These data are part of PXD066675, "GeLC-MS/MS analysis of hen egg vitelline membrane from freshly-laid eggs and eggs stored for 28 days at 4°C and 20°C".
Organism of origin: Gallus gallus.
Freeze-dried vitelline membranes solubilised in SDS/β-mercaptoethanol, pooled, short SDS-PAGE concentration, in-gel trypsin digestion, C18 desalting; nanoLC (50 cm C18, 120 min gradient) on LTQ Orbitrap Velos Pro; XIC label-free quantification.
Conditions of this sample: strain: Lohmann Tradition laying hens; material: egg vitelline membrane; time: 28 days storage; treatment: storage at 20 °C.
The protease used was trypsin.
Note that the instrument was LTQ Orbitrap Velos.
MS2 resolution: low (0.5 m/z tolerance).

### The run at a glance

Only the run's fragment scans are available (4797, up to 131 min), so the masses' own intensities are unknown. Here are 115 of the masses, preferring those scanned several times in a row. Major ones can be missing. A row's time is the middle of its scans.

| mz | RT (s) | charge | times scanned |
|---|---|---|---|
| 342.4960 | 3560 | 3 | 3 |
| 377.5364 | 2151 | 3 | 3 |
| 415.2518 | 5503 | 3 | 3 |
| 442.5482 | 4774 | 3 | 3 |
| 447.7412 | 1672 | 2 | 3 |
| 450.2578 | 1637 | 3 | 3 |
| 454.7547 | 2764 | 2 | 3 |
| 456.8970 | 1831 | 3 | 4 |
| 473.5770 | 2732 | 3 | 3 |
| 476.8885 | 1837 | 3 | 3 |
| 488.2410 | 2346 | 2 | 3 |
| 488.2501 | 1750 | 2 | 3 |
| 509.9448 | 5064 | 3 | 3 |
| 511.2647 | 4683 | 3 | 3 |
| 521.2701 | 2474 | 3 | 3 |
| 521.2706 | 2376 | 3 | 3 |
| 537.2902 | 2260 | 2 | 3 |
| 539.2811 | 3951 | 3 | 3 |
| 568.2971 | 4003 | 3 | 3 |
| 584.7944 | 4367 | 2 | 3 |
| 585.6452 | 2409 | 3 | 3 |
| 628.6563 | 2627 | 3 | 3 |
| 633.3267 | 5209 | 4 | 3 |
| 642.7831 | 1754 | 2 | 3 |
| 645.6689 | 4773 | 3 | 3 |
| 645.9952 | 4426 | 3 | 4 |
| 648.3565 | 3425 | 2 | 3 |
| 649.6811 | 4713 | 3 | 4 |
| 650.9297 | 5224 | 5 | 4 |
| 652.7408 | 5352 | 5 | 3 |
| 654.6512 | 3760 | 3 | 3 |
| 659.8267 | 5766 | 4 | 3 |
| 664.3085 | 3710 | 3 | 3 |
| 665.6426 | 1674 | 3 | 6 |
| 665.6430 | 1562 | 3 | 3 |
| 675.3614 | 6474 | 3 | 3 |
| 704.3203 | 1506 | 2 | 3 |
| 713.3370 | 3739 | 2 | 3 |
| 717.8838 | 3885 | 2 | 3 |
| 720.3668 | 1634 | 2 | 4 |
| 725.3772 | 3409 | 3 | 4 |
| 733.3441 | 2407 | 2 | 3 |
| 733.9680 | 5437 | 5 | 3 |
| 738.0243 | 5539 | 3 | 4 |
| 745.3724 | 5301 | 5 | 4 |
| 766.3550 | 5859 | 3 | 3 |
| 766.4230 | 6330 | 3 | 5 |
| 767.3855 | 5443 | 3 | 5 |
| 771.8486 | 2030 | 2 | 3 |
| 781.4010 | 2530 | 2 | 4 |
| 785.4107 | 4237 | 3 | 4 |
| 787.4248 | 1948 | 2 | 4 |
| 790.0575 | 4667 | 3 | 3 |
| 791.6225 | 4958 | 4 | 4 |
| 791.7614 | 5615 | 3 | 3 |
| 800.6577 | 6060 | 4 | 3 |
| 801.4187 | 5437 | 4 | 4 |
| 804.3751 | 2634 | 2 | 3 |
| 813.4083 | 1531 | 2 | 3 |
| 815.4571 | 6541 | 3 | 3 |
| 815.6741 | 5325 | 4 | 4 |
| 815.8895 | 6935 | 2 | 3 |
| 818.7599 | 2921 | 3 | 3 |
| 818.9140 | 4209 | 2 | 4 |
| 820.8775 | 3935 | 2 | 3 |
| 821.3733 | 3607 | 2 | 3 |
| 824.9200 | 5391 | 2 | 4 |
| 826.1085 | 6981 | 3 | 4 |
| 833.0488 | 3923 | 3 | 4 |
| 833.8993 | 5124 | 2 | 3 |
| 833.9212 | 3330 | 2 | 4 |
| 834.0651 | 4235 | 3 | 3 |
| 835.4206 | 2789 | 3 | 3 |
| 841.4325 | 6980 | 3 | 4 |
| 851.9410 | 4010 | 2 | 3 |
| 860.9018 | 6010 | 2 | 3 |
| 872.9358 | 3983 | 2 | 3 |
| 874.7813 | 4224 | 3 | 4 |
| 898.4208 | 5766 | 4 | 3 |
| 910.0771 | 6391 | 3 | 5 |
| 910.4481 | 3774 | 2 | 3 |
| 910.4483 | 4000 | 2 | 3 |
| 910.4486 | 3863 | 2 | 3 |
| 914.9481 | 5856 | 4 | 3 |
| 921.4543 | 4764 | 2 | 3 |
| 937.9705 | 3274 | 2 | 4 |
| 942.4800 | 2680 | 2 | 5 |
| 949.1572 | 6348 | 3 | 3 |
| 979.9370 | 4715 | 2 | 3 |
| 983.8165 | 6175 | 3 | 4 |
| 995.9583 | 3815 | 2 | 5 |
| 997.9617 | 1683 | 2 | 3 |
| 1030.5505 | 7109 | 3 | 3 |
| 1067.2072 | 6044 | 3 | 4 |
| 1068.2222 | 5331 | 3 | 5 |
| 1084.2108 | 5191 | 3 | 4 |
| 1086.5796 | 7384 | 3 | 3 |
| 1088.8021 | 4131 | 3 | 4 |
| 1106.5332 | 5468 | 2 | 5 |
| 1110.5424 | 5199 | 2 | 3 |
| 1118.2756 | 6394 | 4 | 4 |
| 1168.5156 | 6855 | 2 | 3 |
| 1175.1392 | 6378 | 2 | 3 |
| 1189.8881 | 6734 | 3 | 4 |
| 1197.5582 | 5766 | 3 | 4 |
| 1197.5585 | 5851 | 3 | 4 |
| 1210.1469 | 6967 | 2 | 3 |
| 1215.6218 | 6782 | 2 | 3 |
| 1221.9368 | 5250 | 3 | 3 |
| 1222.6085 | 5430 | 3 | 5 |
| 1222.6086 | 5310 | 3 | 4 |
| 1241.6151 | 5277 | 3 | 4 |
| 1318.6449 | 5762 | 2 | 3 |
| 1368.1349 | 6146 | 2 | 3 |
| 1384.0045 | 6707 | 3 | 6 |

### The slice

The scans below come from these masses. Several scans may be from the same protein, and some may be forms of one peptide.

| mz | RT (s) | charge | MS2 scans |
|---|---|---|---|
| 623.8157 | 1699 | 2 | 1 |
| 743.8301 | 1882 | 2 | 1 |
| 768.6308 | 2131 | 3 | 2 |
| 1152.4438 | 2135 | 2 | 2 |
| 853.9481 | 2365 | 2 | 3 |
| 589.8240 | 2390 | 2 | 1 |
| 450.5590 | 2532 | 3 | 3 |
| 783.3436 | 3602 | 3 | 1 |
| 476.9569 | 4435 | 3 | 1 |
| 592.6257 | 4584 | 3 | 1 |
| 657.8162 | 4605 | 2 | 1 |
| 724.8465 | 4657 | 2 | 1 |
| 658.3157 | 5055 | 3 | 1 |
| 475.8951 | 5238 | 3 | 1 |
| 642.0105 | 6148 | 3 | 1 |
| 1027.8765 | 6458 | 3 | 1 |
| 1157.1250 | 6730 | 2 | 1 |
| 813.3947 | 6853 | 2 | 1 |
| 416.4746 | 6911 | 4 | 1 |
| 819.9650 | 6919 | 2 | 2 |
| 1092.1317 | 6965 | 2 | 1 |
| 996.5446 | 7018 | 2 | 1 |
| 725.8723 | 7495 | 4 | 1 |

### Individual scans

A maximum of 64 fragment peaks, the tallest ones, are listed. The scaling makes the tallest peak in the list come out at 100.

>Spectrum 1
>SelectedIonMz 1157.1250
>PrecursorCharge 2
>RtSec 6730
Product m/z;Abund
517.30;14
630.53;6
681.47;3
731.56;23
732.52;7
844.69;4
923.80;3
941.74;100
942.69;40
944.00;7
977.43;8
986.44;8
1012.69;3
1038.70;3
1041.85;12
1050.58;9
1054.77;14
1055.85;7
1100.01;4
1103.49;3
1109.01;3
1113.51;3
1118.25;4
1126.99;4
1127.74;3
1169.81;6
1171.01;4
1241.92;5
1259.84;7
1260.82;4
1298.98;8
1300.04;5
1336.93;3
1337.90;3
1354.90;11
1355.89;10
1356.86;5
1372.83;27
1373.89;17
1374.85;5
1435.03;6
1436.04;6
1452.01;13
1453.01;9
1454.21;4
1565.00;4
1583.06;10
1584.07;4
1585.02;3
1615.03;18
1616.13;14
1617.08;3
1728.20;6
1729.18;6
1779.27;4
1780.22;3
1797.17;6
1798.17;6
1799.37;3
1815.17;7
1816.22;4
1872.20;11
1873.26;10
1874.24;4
Match: ITQVGSLYH[Oxidation]EDLPITLSAALR [moderate]
Fragment ions: 517.30 = y5 | 630.53 = y6 | 681.47 = b7-H2O | 731.56 = y7 | 732.52 = y7 13C | 923.80 = y9-H2O | 941.74 = y9 | 942.69 = y9 13C | 977.43 = y18-H2O^2 | 986.44 = y18^2 | 1054.77 = y10 | 1055.85 = y10 13C | 1169.81 = y11 | 1241.92 = b11-H2O | 1259.84 = b11 | 1260.82 = b11 13C | 1298.98 = y12 | 1300.04 = y12 13C | 1354.90 = b12-H2O | 1372.83 = b12 | 1373.89 = b12 13C | 1435.03 = y13-NH3 | 1436.04 = y13-NH3 13C | 1452.01 = y13 | 1453.01 = y13 13C | 1565.00 = b14-H2O | 1583.06 = b14 | 1584.07 = b14 13C | 1615.03 = y14 | 1616.13 = y14 13C | 1728.20 = y15 | 1729.18 = y15 13C | 1779.27 = b16-H2O | 1815.17 = y16 | 1816.22 = y16 13C | 1872.20 = y17 | 1873.26 = y17 13C

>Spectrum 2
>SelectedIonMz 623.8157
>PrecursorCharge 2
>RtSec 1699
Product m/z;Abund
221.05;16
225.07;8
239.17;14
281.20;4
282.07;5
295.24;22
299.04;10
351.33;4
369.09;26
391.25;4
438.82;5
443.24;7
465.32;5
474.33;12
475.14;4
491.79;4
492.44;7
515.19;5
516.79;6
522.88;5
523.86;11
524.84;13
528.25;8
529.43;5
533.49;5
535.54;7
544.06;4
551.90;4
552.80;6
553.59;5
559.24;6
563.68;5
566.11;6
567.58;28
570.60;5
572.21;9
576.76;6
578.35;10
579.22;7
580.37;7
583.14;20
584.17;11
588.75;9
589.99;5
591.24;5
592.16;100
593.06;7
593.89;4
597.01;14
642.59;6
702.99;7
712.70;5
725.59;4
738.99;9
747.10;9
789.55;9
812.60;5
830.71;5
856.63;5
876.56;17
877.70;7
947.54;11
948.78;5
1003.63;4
Match: LSVASFNHM[Oxidation]PK [very strong]
Fragment ions: 391.25 = y3 | 474.33 = y8^2 | 523.86 = y9^2 | 528.25 = y4 | 567.58 = y10^2 | 789.55 = y6 | 856.63 = b8 | 876.56 = y7 | 877.70 = y7 13C | 947.54 = y8 | 1003.63 = b9

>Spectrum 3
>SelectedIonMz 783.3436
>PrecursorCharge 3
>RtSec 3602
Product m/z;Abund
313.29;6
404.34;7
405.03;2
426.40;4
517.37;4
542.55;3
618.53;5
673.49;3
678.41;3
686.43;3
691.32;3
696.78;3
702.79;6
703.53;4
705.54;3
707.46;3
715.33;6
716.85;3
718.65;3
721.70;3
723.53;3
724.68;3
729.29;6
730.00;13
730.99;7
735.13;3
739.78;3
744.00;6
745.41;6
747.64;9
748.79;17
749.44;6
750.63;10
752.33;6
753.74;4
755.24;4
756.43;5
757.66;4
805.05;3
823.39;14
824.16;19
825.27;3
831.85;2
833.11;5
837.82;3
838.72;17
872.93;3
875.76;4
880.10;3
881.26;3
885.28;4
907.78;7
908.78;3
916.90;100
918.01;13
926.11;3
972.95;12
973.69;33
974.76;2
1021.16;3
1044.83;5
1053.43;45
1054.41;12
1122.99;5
Match: NEC[Carbamidomethyl]IWTDM[Oxidation]LSNFGHSGHQAK [very weak] or NEC[Carbamidomethyl]IWTDMLSNFGH[Oxidation]SGHQAK [very weak] or NEC[Carbamidomethyl]IWTDMLSNFGHSGH[Oxidation]QAK [very weak]
Fragment ions, assuming the first: 715.33 = y13^2 | 823.39 = y15^2 | 916.90 = y16^2 | 972.95 = y17^2 | 1053.43 = y18^2

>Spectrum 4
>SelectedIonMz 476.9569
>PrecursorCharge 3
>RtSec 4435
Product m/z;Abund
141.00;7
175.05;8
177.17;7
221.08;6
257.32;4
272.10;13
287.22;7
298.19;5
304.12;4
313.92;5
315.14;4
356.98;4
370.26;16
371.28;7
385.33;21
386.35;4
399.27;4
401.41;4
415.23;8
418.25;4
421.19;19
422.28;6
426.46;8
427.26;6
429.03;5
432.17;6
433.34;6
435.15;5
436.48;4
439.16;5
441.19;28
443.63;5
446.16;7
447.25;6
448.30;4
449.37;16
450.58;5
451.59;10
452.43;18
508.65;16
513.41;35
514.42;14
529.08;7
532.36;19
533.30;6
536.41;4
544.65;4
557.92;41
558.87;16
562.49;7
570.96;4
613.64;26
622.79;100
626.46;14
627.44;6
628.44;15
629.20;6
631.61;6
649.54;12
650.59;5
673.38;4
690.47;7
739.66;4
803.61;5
Match: [Carbamidomethyl]-KEVFELLKIPR [very weak] or K[Carbamidomethyl]EVFELLKIPR [very weak] or KE[Carbamidomethyl]VFELLKIPR [very weak]
Fragment ions, assuming the first: 175.05 = y1 | 272.10 = y2 | 287.22 = a2 | 298.19 = b2-NH3 | 313.92 = y5^2 | 370.26 = y6^2 | 385.33 = y3 | 415.23 = y10^3 | 508.65 = y8^2 | 513.41 = y4 | 514.42 = y4 13C | 557.92 = y9^2 | 613.64 = y10-H2O^2 | 622.79 = y10^2 | 626.46 = y5 | 627.44 = y5 13C | 690.47 = b5 | 739.66 = y6

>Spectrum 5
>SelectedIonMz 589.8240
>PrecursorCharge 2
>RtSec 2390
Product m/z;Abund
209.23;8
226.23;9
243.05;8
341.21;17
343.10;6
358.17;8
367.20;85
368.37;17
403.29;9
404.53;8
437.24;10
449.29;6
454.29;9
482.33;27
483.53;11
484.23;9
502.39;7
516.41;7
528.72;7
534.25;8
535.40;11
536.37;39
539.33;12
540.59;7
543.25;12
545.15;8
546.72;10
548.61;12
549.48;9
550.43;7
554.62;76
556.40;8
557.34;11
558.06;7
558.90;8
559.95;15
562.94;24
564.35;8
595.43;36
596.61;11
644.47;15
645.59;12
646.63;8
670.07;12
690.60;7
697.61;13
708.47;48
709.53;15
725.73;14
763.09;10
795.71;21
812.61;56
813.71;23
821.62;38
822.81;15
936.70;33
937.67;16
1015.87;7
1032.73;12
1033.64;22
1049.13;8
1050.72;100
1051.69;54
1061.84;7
Match: KNDLILDGYK [very strong]
Fragment ions: 226.23 = b2-NH3 | 341.21 = b3-NH3 | 358.17 = b3 | 367.20 = y3 | 368.37 = y3 13C | 454.29 = b4-NH3 | 482.33 = y4 | 595.43 = y5 | 596.61 = y5 13C | 690.60 = y6-H2O | 697.61 = b6 | 708.47 = y6 | 709.53 = y6 13C | 812.61 = b7 | 813.71 = b7 13C | 821.62 = y7 | 822.81 = y7 13C | 936.70 = y8 | 937.67 = y8 13C | 1032.73 = b9 | 1033.64 = y9-NH3 | 1050.72 = y9 | 1051.69 = y9 13C

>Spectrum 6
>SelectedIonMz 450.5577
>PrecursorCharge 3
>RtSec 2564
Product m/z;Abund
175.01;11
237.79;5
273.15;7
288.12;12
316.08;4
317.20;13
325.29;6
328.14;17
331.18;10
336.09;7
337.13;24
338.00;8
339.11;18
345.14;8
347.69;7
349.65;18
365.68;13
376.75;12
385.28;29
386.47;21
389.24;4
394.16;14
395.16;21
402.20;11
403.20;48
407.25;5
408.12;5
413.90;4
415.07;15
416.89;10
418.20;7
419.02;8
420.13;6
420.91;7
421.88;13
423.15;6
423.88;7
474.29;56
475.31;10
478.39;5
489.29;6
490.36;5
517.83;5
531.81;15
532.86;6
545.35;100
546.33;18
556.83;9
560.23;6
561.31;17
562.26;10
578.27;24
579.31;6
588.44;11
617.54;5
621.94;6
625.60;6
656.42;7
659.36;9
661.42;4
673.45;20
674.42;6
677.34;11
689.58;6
Match: SSDNAAMAGRGGKK [weak]
Fragment ions: 175.01 = b2 | 337.13 = y7^2 | 339.11 = b7^2 | 389.24 = y4 | 403.20 = b9^2 or y8^2 | 545.35 = y5 | 588.44 = y12^2 | 673.45 = y7 | 674.42 = y7 13C | 677.34 = b7

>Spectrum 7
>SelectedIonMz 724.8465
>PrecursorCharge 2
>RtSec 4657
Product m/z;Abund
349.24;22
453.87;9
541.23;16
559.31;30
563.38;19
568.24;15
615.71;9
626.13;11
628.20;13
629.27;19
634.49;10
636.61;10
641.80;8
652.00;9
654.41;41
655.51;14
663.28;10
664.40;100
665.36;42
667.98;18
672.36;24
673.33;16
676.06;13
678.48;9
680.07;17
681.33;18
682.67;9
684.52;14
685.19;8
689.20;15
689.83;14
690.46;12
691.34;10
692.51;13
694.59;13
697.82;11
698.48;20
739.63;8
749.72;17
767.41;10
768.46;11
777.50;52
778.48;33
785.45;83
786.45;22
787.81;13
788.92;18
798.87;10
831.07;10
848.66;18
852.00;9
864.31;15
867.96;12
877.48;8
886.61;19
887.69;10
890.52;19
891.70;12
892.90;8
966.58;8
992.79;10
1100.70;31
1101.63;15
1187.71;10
Match: [Gln->pyro-Glu]-QSDSGTLITDVSSR [very strong]
Fragment ions: 349.24 = y3 | 541.23 = b6-H2O | 559.31 = b6 | 563.38 = y5 | 626.13 = y12^2 | 654.41 = b7-H2O | 655.51 = b7-H2O 13C | 664.40 = y6 | 665.36 = y6 13C | 672.36 = b7 | 767.41 = b8-H2O | 768.46 = b8-NH3 | 777.50 = y7 | 778.48 = y7 13C | 785.45 = b8 | 786.45 = b8 13C | 886.61 = b9 | 887.69 = b9 13C | 890.52 = y8 | 891.70 = y8 13C | 1100.70 = b11 | 1101.63 = b11 13C | 1187.71 = b12

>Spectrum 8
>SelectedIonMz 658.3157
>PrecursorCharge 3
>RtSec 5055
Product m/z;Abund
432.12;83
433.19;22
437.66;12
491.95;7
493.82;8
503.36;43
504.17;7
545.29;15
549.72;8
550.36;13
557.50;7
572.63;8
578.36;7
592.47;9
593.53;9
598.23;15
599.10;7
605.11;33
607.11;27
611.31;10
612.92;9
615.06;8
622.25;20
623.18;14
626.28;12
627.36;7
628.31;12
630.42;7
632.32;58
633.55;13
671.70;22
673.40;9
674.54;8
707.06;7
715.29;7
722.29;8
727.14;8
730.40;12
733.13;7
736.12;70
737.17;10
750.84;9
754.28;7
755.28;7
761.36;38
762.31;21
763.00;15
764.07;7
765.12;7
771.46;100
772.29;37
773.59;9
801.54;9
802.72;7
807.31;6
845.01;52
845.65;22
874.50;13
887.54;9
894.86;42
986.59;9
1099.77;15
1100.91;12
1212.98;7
Match: NAVSFGHSWILEEAPC[Carbamidomethyl]R [very strong]
Fragment ions: 432.12 = y3 | 433.19 = y3 13C | 493.82 = b9^2 | 503.36 = y4 | 504.17 = y4 13C | 550.36 = b10^2 | 578.36 = y9-H2O^2 | 607.11 = b11^2 | 632.32 = y5 | 671.70 = b12^2 | 736.12 = b13^2 | 761.36 = y6 | 762.31 = y6 13C | 771.46 = b14^2 | 801.54 = y13^2 | 845.01 = y14^2 | 874.50 = y7 | 894.86 = y15^2 | 986.59 = b9 | 1099.77 = b10 | 1100.91 = b10 13C

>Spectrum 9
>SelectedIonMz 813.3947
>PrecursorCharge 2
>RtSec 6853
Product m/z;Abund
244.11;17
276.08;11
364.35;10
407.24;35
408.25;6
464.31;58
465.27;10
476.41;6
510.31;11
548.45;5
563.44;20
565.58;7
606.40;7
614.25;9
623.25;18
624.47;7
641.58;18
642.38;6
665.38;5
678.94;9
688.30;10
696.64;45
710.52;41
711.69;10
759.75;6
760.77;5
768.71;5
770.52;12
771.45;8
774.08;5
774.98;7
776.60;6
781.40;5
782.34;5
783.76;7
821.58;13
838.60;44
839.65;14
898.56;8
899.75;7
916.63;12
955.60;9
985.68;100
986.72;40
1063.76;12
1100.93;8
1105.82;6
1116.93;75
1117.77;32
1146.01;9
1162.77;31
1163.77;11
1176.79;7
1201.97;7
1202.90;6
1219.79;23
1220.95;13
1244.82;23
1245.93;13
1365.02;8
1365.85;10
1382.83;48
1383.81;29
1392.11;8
Match: FSFQMFQFVGYPK [very strong]
Fragment ions: 244.11 = y2 | 364.35 = b3-H2O | 407.24 = y3 | 408.25 = y3 13C | 464.31 = y4 | 465.27 = y4 13C | 510.31 = b4 | 563.44 = y5 | 623.25 = y10^2 or b5-H2O | 641.58 = b5 | 642.38 = b5 13C | 696.64 = y11^2 | 710.52 = y6 | 711.69 = y6 13C | 770.52 = b6-H2O | 821.58 = y7-NH3 | 838.60 = y7 | 839.65 = y7 13C | 898.56 = b7-H2O | 916.63 = b7 | 985.68 = y8 | 986.72 = y8 13C | 1063.76 = b8 | 1116.93 = y9 | 1117.77 = y9 13C | 1162.77 = b9 | 1163.77 = b9 13C | 1219.79 = b10 | 1220.95 = b10 13C | 1244.82 = y10 | 1245.93 = y10 13C | 1365.85 = b11-NH3 | 1382.83 = b11 | 1383.81 = b11 13C

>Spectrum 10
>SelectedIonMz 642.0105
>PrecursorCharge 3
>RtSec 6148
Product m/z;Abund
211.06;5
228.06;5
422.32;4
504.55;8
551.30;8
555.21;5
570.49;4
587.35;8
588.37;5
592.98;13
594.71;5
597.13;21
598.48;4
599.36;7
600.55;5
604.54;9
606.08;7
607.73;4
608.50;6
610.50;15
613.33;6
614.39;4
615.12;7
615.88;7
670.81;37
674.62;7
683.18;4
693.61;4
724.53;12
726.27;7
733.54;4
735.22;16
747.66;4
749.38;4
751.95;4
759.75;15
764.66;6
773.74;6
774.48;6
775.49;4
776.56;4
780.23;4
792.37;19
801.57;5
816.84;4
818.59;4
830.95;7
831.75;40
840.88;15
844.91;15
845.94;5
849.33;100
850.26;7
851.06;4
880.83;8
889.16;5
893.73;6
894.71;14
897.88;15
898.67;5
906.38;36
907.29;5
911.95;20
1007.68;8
Match: LNNNEFSVLEATGIFKK [very strong]
Fragment ions: 228.06 = b2 | 422.32 = y3 | 597.13 = y11^2 | 604.54 = y16^3 | 670.81 = y12^2 | 735.22 = y13^2 | 792.37 = y14^2 | 849.33 = y15^2 | 880.83 = b16-H2O^2 or b16-NH3^2 | 906.38 = y16^2

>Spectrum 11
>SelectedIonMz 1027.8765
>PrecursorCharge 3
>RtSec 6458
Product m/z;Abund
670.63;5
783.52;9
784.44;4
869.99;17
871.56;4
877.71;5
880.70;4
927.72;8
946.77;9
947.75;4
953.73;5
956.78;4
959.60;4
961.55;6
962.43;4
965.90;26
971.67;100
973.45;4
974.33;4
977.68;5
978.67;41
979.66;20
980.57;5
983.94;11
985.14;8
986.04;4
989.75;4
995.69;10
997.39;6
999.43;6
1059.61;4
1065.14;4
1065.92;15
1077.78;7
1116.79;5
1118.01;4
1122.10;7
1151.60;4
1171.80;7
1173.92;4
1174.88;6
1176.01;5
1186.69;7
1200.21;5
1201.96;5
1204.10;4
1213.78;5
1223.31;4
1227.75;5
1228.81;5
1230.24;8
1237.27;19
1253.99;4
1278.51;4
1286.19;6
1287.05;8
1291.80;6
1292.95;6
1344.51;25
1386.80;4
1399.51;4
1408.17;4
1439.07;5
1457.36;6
Match: GIPKDVTELYLDGNQFTLVPKELSNYK [strong]
Fragment ions: 946.77 = b17^2 | 953.73 = b9 | 971.67 = y25^3 | 978.67 = y8 | 979.66 = y8 13C | 983.94 = y17^2 | 1065.14 = y18^2 | 1077.78 = y9 | 1116.79 = b10 | 1291.80 = y11 | 1292.95 = y11 13C

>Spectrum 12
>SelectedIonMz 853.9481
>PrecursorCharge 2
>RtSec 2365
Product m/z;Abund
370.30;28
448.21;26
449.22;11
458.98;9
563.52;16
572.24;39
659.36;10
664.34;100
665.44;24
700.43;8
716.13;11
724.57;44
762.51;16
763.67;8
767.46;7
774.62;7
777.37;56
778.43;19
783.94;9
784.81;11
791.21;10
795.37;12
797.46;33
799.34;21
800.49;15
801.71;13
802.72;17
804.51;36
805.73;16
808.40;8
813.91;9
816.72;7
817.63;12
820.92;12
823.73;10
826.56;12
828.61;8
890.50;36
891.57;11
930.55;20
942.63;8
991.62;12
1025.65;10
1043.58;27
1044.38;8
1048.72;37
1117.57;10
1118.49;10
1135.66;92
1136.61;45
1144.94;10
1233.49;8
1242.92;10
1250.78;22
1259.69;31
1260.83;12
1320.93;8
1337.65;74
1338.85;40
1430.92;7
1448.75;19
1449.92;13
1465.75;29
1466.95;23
Relative to scan 7, this peptide measures about 258.20 Da heavier. Recurring here: that scan's y6, y7 and y8. Moved by the same mass: that scan's b7 to 930.55 (b9 here), b8 to 1043.58 (b10 here).
Match: LKQSDSGTLITDVSSR [very strong]
Fragment ions: 370.30 = b3 | 448.21 = y4 | 449.22 = y4 13C | 572.24 = b5 | 659.36 = b6 | 664.34 = y6 | 665.44 = y6 13C | 724.57 = y14-H2O^2 | 777.37 = y7 | 778.43 = y7 13C | 797.46 = y15^2 | 799.34 = b8-H2O | 890.50 = y8 | 891.57 = y8 13C | 930.55 = b9 | 991.62 = y9 | 1025.65 = b10-H2O | 1043.58 = b10 | 1044.38 = b10 13C | 1048.72 = y10 | 1117.57 = y11-H2O | 1135.66 = y11 | 1136.61 = y11 13C | 1250.78 = y12 | 1259.69 = b12 | 1260.83 = b12 13C | 1337.65 = y13 | 1338.85 = y13 13C | 1448.75 = y14-NH3 | 1449.92 = y14-NH3 13C | 1465.75 = y14

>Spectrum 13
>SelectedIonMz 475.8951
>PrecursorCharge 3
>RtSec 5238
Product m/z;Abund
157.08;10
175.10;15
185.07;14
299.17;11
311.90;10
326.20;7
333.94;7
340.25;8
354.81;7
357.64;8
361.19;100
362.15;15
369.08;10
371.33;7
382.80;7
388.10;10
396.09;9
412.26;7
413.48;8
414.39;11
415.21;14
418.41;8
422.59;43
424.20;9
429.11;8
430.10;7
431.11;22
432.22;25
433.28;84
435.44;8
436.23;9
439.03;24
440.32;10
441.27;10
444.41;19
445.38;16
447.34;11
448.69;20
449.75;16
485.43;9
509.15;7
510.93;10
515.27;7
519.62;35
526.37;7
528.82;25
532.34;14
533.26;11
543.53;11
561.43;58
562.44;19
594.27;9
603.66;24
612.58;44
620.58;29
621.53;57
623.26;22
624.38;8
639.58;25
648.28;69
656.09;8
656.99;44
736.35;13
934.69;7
Match: IANADNLESIWR and an aluminium ion in place of three protons (+23.958 Da), position not fixed by the fragments [strong]
Fragment ions: 157.08 = a2 or y1-H2O | 175.10 = y1 | 185.07 = b2 | 299.17 = b3 | 361.19 = y2 | 362.15 = y2 13C | 424.20 = b8-H2O^2 | 433.28 = b8^2 | 509.15 = b5 | 528.82 = y8^2 | 561.43 = y4 | 562.44 = y4 13C | 621.53 = y10^2 | 623.26 = b6 | 624.38 = b6 13C | 656.99 = y11^2 | 736.35 = b7

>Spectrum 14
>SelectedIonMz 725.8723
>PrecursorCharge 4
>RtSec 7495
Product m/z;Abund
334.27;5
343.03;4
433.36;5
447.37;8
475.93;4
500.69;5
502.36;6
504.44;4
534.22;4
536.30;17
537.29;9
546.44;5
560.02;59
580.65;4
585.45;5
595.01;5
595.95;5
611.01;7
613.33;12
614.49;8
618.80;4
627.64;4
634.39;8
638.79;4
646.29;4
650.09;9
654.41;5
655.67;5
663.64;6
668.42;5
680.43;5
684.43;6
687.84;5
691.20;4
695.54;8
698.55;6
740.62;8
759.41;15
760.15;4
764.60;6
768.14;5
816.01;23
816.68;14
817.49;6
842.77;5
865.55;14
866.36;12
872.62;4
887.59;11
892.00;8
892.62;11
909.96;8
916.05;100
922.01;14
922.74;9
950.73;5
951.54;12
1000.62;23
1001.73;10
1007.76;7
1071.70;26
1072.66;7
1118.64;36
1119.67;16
Match: AALLEELFLAPVC[Carbamidomethyl]QQVPAWM[Oxidation]DDVLR [strong]
Fragment ions: 502.36 = y4 | 560.02 = y9^2 | 634.39 = b12^2 | 740.62 = b7 | 887.59 = b8 | 892.00 = b16^2 | 1000.62 = b9 | 1001.73 = b9 13C | 1007.76 = y17^2 | 1071.70 = b10 | 1072.66 = b10 13C | 1118.64 = y9 | 1119.67 = y9 13C

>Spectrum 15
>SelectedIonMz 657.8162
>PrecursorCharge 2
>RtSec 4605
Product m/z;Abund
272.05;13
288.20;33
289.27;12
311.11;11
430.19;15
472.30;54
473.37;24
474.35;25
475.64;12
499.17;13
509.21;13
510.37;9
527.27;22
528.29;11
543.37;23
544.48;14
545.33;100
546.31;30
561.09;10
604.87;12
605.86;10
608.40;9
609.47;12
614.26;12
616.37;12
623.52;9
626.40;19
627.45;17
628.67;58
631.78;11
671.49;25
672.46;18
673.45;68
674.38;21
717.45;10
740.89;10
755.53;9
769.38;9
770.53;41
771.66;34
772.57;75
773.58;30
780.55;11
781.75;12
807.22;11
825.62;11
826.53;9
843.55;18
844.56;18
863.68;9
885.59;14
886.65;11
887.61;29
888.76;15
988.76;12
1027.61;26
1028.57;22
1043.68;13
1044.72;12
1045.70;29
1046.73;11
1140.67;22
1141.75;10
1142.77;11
Match: ARSGGGGGGGGGGAAP[Oxidation]R [very weak]
Fragment ions: 288.20 = y2 | 472.30 = y13^2 | 543.37 = b7 | 772.57 = y10 | 773.58 = y10 13C | 885.59 = b13 | 1027.61 = b15 | 1140.67 = b16 | 1141.75 = b16 13C

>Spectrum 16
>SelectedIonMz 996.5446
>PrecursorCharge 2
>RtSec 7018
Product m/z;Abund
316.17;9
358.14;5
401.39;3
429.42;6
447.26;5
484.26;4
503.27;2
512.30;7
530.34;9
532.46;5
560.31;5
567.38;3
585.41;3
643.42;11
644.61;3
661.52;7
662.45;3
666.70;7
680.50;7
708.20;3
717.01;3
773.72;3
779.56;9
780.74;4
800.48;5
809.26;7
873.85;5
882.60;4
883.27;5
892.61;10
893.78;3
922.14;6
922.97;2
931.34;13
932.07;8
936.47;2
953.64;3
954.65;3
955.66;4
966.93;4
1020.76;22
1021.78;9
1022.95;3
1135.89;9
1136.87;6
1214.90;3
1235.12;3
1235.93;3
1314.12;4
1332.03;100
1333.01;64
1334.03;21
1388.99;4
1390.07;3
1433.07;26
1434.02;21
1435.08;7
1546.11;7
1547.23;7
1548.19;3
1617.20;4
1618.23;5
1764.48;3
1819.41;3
Match: MPFALTPVDKLVQFMVR [very strong]
Fragment ions: 429.42 = b4-H2O | 447.26 = b4 | 532.46 = a5 | 560.31 = b5 | 643.42 = b6-H2O | 644.61 = b6-H2O 13C | 661.52 = b6 | 666.70 = y11^2 | 680.50 = y5 | 773.72 = y13^2 | 779.56 = y6 | 780.74 = y6 13C | 809.26 = y14^2 | 892.61 = y7 | 893.78 = y7 13C | 931.34 = y16^2 | 954.65 = b9-H2O | 1020.76 = y8 | 1021.78 = y8 13C | 1135.89 = y9 | 1136.87 = y9 13C | 1332.03 = y11 | 1333.01 = y11 13C | 1433.07 = y12 | 1434.02 = y12 13C | 1546.11 = y13 | 1547.23 = y13 13C | 1617.20 = y14 | 1618.23 = y14 13C

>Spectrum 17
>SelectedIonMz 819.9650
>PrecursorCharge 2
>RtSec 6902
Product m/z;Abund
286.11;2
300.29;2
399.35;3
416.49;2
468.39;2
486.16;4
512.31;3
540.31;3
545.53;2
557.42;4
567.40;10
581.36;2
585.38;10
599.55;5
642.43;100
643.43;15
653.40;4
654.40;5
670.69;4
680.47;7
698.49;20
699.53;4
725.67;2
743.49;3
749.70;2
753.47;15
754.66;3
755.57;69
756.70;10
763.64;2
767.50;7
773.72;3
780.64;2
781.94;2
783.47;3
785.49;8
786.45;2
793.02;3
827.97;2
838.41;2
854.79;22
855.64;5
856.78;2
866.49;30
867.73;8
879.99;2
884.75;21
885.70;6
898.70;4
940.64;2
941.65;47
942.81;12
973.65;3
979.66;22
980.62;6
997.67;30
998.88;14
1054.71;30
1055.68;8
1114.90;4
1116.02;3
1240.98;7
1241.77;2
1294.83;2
Match: VADLWLSVIPEAGLR [very strong]
Fragment ions: 416.49 = y4 | 545.53 = y5 | 557.42 = a5 | 567.40 = b5-H2O | 585.38 = b5 | 642.43 = y6 | 643.43 = y6 13C | 680.47 = b6-H2O | 698.49 = b6 | 699.53 = b6 13C | 755.57 = y7 | 756.70 = y7 13C | 767.50 = b7-H2O | 785.49 = b7 | 786.45 = b7 13C | 854.79 = y8 | 855.64 = y8 13C | 866.49 = b8-H2O | 884.75 = b8 | 885.70 = b8 13C | 941.65 = y9 | 942.81 = y9 13C | 979.66 = b9-H2O | 980.62 = b9-H2O 13C | 997.67 = b9 | 1054.71 = y10 | 1055.68 = y10 13C | 1294.83 = b12

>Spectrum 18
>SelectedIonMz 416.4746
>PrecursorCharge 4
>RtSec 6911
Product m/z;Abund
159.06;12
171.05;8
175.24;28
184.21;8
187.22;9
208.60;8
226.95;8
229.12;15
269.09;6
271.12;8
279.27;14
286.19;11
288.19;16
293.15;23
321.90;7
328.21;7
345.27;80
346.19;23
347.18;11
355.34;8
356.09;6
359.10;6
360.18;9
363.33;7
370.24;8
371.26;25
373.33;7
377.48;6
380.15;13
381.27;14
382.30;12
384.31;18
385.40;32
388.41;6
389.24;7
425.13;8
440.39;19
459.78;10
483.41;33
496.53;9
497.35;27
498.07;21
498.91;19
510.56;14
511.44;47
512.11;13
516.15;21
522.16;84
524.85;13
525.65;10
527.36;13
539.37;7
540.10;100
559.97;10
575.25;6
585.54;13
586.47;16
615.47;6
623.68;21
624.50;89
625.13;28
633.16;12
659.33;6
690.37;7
Match: VADLWLSVIPEAGLR with an aluminium ion in place of three protons (+23.958 Da); the site is not settled [strong]
Fragment ions: 159.06 = immonium W | 171.05 = b2 | 175.24 = y1 | 286.19 = b3 | 288.19 = y2 | 328.21 = y3-NH3 | 345.27 = y3 | 381.27 = b4-H2O or y7-H2O^2 | 483.41 = y9^2 | 540.10 = y10^2 | 615.47 = b11-H2O^2 | 624.50 = b11^2 | 633.16 = y11^2

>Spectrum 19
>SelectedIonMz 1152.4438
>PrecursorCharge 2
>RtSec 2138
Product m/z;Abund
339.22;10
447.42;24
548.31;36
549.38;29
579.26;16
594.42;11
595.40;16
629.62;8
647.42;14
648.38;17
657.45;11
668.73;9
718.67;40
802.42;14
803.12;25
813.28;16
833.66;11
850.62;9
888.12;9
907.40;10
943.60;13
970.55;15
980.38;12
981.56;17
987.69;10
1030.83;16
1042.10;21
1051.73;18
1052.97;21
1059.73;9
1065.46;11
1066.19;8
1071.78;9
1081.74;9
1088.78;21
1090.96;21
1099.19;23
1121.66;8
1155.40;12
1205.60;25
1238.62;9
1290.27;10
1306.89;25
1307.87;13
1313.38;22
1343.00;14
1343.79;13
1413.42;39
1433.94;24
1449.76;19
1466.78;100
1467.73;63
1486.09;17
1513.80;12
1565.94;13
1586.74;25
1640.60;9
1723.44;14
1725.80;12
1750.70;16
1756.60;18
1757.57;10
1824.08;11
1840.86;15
Match: SSC[Carbamidomethyl]EDC[Carbamidomethyl]VC[Carbamidomethyl]TDEQDAVTGTNR [very strong]
Fragment ions: 447.42 = y4 | 548.31 = y5 | 579.26 = b5 | 647.42 = y6 | 718.67 = y7 | 833.66 = y8 | 943.60 = y9-H2O | 970.55 = a8 | 980.38 = b8-H2O | 1205.60 = y11 | 1306.89 = y12 | 1307.87 = y12 13C | 1449.76 = y13-NH3 | 1466.78 = y13 | 1467.73 = y13 13C | 1565.94 = y14 | 1586.74 = b13 | 1640.60 = b14-NH3 | 1725.80 = y15 | 1756.60 = b15 | 1757.57 = b15 13C | 1840.86 = y16

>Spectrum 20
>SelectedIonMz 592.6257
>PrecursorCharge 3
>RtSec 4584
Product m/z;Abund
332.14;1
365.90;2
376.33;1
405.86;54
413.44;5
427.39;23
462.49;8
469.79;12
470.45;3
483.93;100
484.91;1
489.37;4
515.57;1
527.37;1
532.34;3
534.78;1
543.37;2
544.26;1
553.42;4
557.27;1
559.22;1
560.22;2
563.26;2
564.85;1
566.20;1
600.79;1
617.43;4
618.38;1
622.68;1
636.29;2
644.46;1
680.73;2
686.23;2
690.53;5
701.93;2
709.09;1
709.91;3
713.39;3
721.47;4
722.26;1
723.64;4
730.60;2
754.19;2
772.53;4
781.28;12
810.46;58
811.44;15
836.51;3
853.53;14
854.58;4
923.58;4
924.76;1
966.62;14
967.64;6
Match: IRPC[Carbamidomethyl]YYLPC[Carbamidomethyl]FATSK [very strong]
Fragment ions: 405.86 = y7^2 | 427.39 = b6^2 | 462.49 = y8^2 | 483.93 = b7^2 | 532.34 = b8^2 | 553.42 = y5 | 690.53 = b5 | 713.39 = y6 | 721.47 = b11^2 | 754.19 = y12^2 | 810.46 = y7 | 811.44 = y7 13C | 836.51 = b6-NH3 | 853.53 = b6 | 854.58 = b6 13C | 923.58 = y8 | 924.76 = y8 13C | 966.62 = b7 | 967.64 = b7 13C

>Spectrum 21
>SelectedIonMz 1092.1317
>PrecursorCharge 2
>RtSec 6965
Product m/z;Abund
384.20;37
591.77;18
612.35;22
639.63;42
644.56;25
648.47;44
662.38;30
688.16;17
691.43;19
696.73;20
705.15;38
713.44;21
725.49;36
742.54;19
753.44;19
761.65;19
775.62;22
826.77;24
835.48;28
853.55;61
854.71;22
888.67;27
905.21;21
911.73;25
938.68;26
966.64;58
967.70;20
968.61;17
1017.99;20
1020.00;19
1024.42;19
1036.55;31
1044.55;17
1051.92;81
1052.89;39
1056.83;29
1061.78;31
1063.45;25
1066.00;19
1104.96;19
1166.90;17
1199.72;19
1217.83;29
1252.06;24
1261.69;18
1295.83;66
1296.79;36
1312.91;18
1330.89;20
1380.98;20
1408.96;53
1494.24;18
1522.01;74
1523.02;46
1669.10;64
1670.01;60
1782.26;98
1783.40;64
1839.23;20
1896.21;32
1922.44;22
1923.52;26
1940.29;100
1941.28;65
Match: LNRNNLQLLSELLFLGTPK [very strong]
Fragment ions: 384.20 = b3 | 612.35 = b5 | 644.56 = y6-H2O | 648.47 = b11^2 | 662.38 = y6 | 705.15 = b12^2 | 725.49 = b6 | 761.65 = b13^2 | 775.62 = y7 | 835.48 = b7-H2O | 853.55 = b7 | 854.71 = b7 13C | 888.67 = y8 | 938.68 = a8 | 966.64 = b8 | 967.70 = b8 13C | 1061.78 = b9-H2O | 1166.90 = b10 | 1199.72 = y11-H2O | 1217.83 = y11 | 1295.83 = b11 | 1296.79 = b11 13C | 1312.91 = y12-H2O | 1330.89 = y12 | 1408.96 = b12 | 1522.01 = b13 | 1523.02 = b13 13C | 1669.10 = b14 | 1670.01 = b14 13C | 1782.26 = b15 | 1783.40 = b15 13C | 1839.23 = b16 | 1940.29 = b17 | 1941.28 = b17 13C

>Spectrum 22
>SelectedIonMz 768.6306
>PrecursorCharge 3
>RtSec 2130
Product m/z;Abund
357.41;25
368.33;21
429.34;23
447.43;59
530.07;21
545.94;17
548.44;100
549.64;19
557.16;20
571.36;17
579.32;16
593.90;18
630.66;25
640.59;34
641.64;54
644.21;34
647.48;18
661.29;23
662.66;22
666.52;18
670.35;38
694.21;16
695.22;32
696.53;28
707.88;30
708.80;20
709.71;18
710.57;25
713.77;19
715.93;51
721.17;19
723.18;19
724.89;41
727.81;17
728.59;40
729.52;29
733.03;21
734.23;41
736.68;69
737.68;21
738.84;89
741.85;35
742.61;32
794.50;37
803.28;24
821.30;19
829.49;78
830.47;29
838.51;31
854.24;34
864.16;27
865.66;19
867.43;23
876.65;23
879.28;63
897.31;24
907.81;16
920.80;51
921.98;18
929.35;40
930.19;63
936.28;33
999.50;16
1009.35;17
Same neutral mass as scan 19, at another charge and at about the same time. Recurring here: that scan's b5, y4, y5 and y6.
Match: SSC[Carbamidomethyl]EDC[Carbamidomethyl]VC[Carbamidomethyl]TDEQDAVTGTNR [strong]
Fragment ions: 429.34 = y4-H2O | 447.43 = y4 | 545.94 = y10^2 | 548.44 = y5 | 579.32 = b5 | 647.48 = y6 | 734.23 = y13^2 | 736.68 = b12^2 | 829.49 = b14^2 | 838.51 = b7 | 879.28 = b15^2 | 929.35 = b16^2

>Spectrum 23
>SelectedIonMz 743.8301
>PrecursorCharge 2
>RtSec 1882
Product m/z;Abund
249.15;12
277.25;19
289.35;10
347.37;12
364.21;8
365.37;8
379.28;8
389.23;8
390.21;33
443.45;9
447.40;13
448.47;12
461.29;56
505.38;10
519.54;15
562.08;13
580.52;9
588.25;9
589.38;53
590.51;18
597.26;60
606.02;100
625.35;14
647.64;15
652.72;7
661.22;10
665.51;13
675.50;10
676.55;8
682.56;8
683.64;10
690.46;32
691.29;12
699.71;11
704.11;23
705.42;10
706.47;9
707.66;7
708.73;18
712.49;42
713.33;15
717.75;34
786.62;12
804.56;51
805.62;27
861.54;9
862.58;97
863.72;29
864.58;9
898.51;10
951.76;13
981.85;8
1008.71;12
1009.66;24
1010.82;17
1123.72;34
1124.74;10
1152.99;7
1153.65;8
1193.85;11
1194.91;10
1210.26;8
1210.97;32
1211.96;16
Match: not identified

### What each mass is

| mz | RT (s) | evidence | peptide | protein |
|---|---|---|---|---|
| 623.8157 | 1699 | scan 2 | LSVASFNHM[Oxidation]PK | SLIT2 |
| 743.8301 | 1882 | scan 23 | unknown | - |
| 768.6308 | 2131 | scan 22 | SSC[Carbamidomethyl]EDC[Carbamidomethyl]VC[Carbamidomethyl]TDEQDAVTGTNR | MUC5B |
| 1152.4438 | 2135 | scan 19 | SSC[Carbamidomethyl]EDC[Carbamidomethyl]VC[Carbamidomethyl]TDEQDAVTGTNR | MUC5B |
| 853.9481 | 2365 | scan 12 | LKQSDSGTLITDVSSR | VTG2 |
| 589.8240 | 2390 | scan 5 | KNDLILDGYK | MUC5B |
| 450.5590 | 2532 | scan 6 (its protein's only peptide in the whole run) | SSDNAAMAGRGGKK (uncertain) | PIK3CB, if the peptide is right (rests on one peptide) |
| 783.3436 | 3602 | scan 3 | NEC[Carbamidomethyl]IWTDM[Oxidation]LSNFGHSGHQAK (only a guess) | TIMP3, if the peptide is right |
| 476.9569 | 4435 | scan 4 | [Carbamidomethyl]-KEVFELLKIPR (only a guess) | UMOD, if the peptide is right |
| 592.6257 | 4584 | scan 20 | IRPC[Carbamidomethyl]YYLPC[Carbamidomethyl]FATSK | TIMP3 |
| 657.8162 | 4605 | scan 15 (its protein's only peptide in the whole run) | ARSGGGGGGGGGGAAP[Oxidation]R (only a guess) | QSOX1, if the peptide is right (rests on one peptide) |
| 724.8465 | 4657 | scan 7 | [Gln->pyro-Glu]-QSDSGTLITDVSSR | VTG2 |
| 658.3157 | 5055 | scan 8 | NAVSFGHSWILEEAPC[Carbamidomethyl]R | VTG2 |
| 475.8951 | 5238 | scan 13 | IANADNLESIWR + an aluminium ion in place of three protons (+23.958 Da) (site open) | VTG2 |
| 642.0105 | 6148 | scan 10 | LNNNEFSVLEATGIFKK | SLIT2 |
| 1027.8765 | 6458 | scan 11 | GIPKDVTELYLDGNQFTLVPKELSNYK | SLIT2 |
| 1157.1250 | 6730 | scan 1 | ITQVGSLYH[Oxidation]EDLPITLSAALR (uncertain) | OvoglobulinG2 type AA (I0J172), if the peptide is right |
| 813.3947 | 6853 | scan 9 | FSFQMFQFVGYPK | UMOD |
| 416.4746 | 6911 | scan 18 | VADLWLSVIPEAGLR plus an aluminium ion in place of three protons (+23.958 Da), site not determined | OvoglobulinG2 type AA (I0J172) |
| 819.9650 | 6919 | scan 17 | VADLWLSVIPEAGLR | OvoglobulinG2 type AA (I0J172) |
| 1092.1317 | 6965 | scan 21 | LNRNNLQLLSELLFLGTPK | SLIT2 |
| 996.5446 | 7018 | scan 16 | MPFALTPVDKLVQFMVR | UMOD |
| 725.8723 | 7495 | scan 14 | AALLEELFLAPVC[Carbamidomethyl]QQVPAWM[Oxidation]DDVLR | OvoglobulinG2 type AA (I0J172) |

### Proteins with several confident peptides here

- Scans 2, 10, 11 and 21: 4 peptides of Slit homolog 2 protein (SLIT2, A0A8V0Y6V4). These scans cover residues 109-127, 189-199, 535-551 and 746-772 of its 1533 residues.
- Scans 5, 19 and 22: 2 peptides of Mucin-5B (MUC5B, Q98UI9). These scans cover residues 174-183 and 1888-1907 of its 2108 residues.
- Scans 7, 8, 12 and 13: 4 peptides of Vitellogenin-2 (VTG2, P02845). These scans cover residues 224-239, 342-353 and 1740-1756 of its 1850 residues.
- Scans 9 and 16: 2 peptides of Uromodulin (UMOD, A0A8V0ZX78). These scans cover residues 194-210 and 306-318 of its 419 residues. Scan 4 may belong here too.
- Scans 14, 17 and 18: 2 peptides of OvoglobulinG2 type AA (G2, I0J172). These scans cover residues 72-86 and 377-401 of its 439 residues. Scan 1 may belong here too.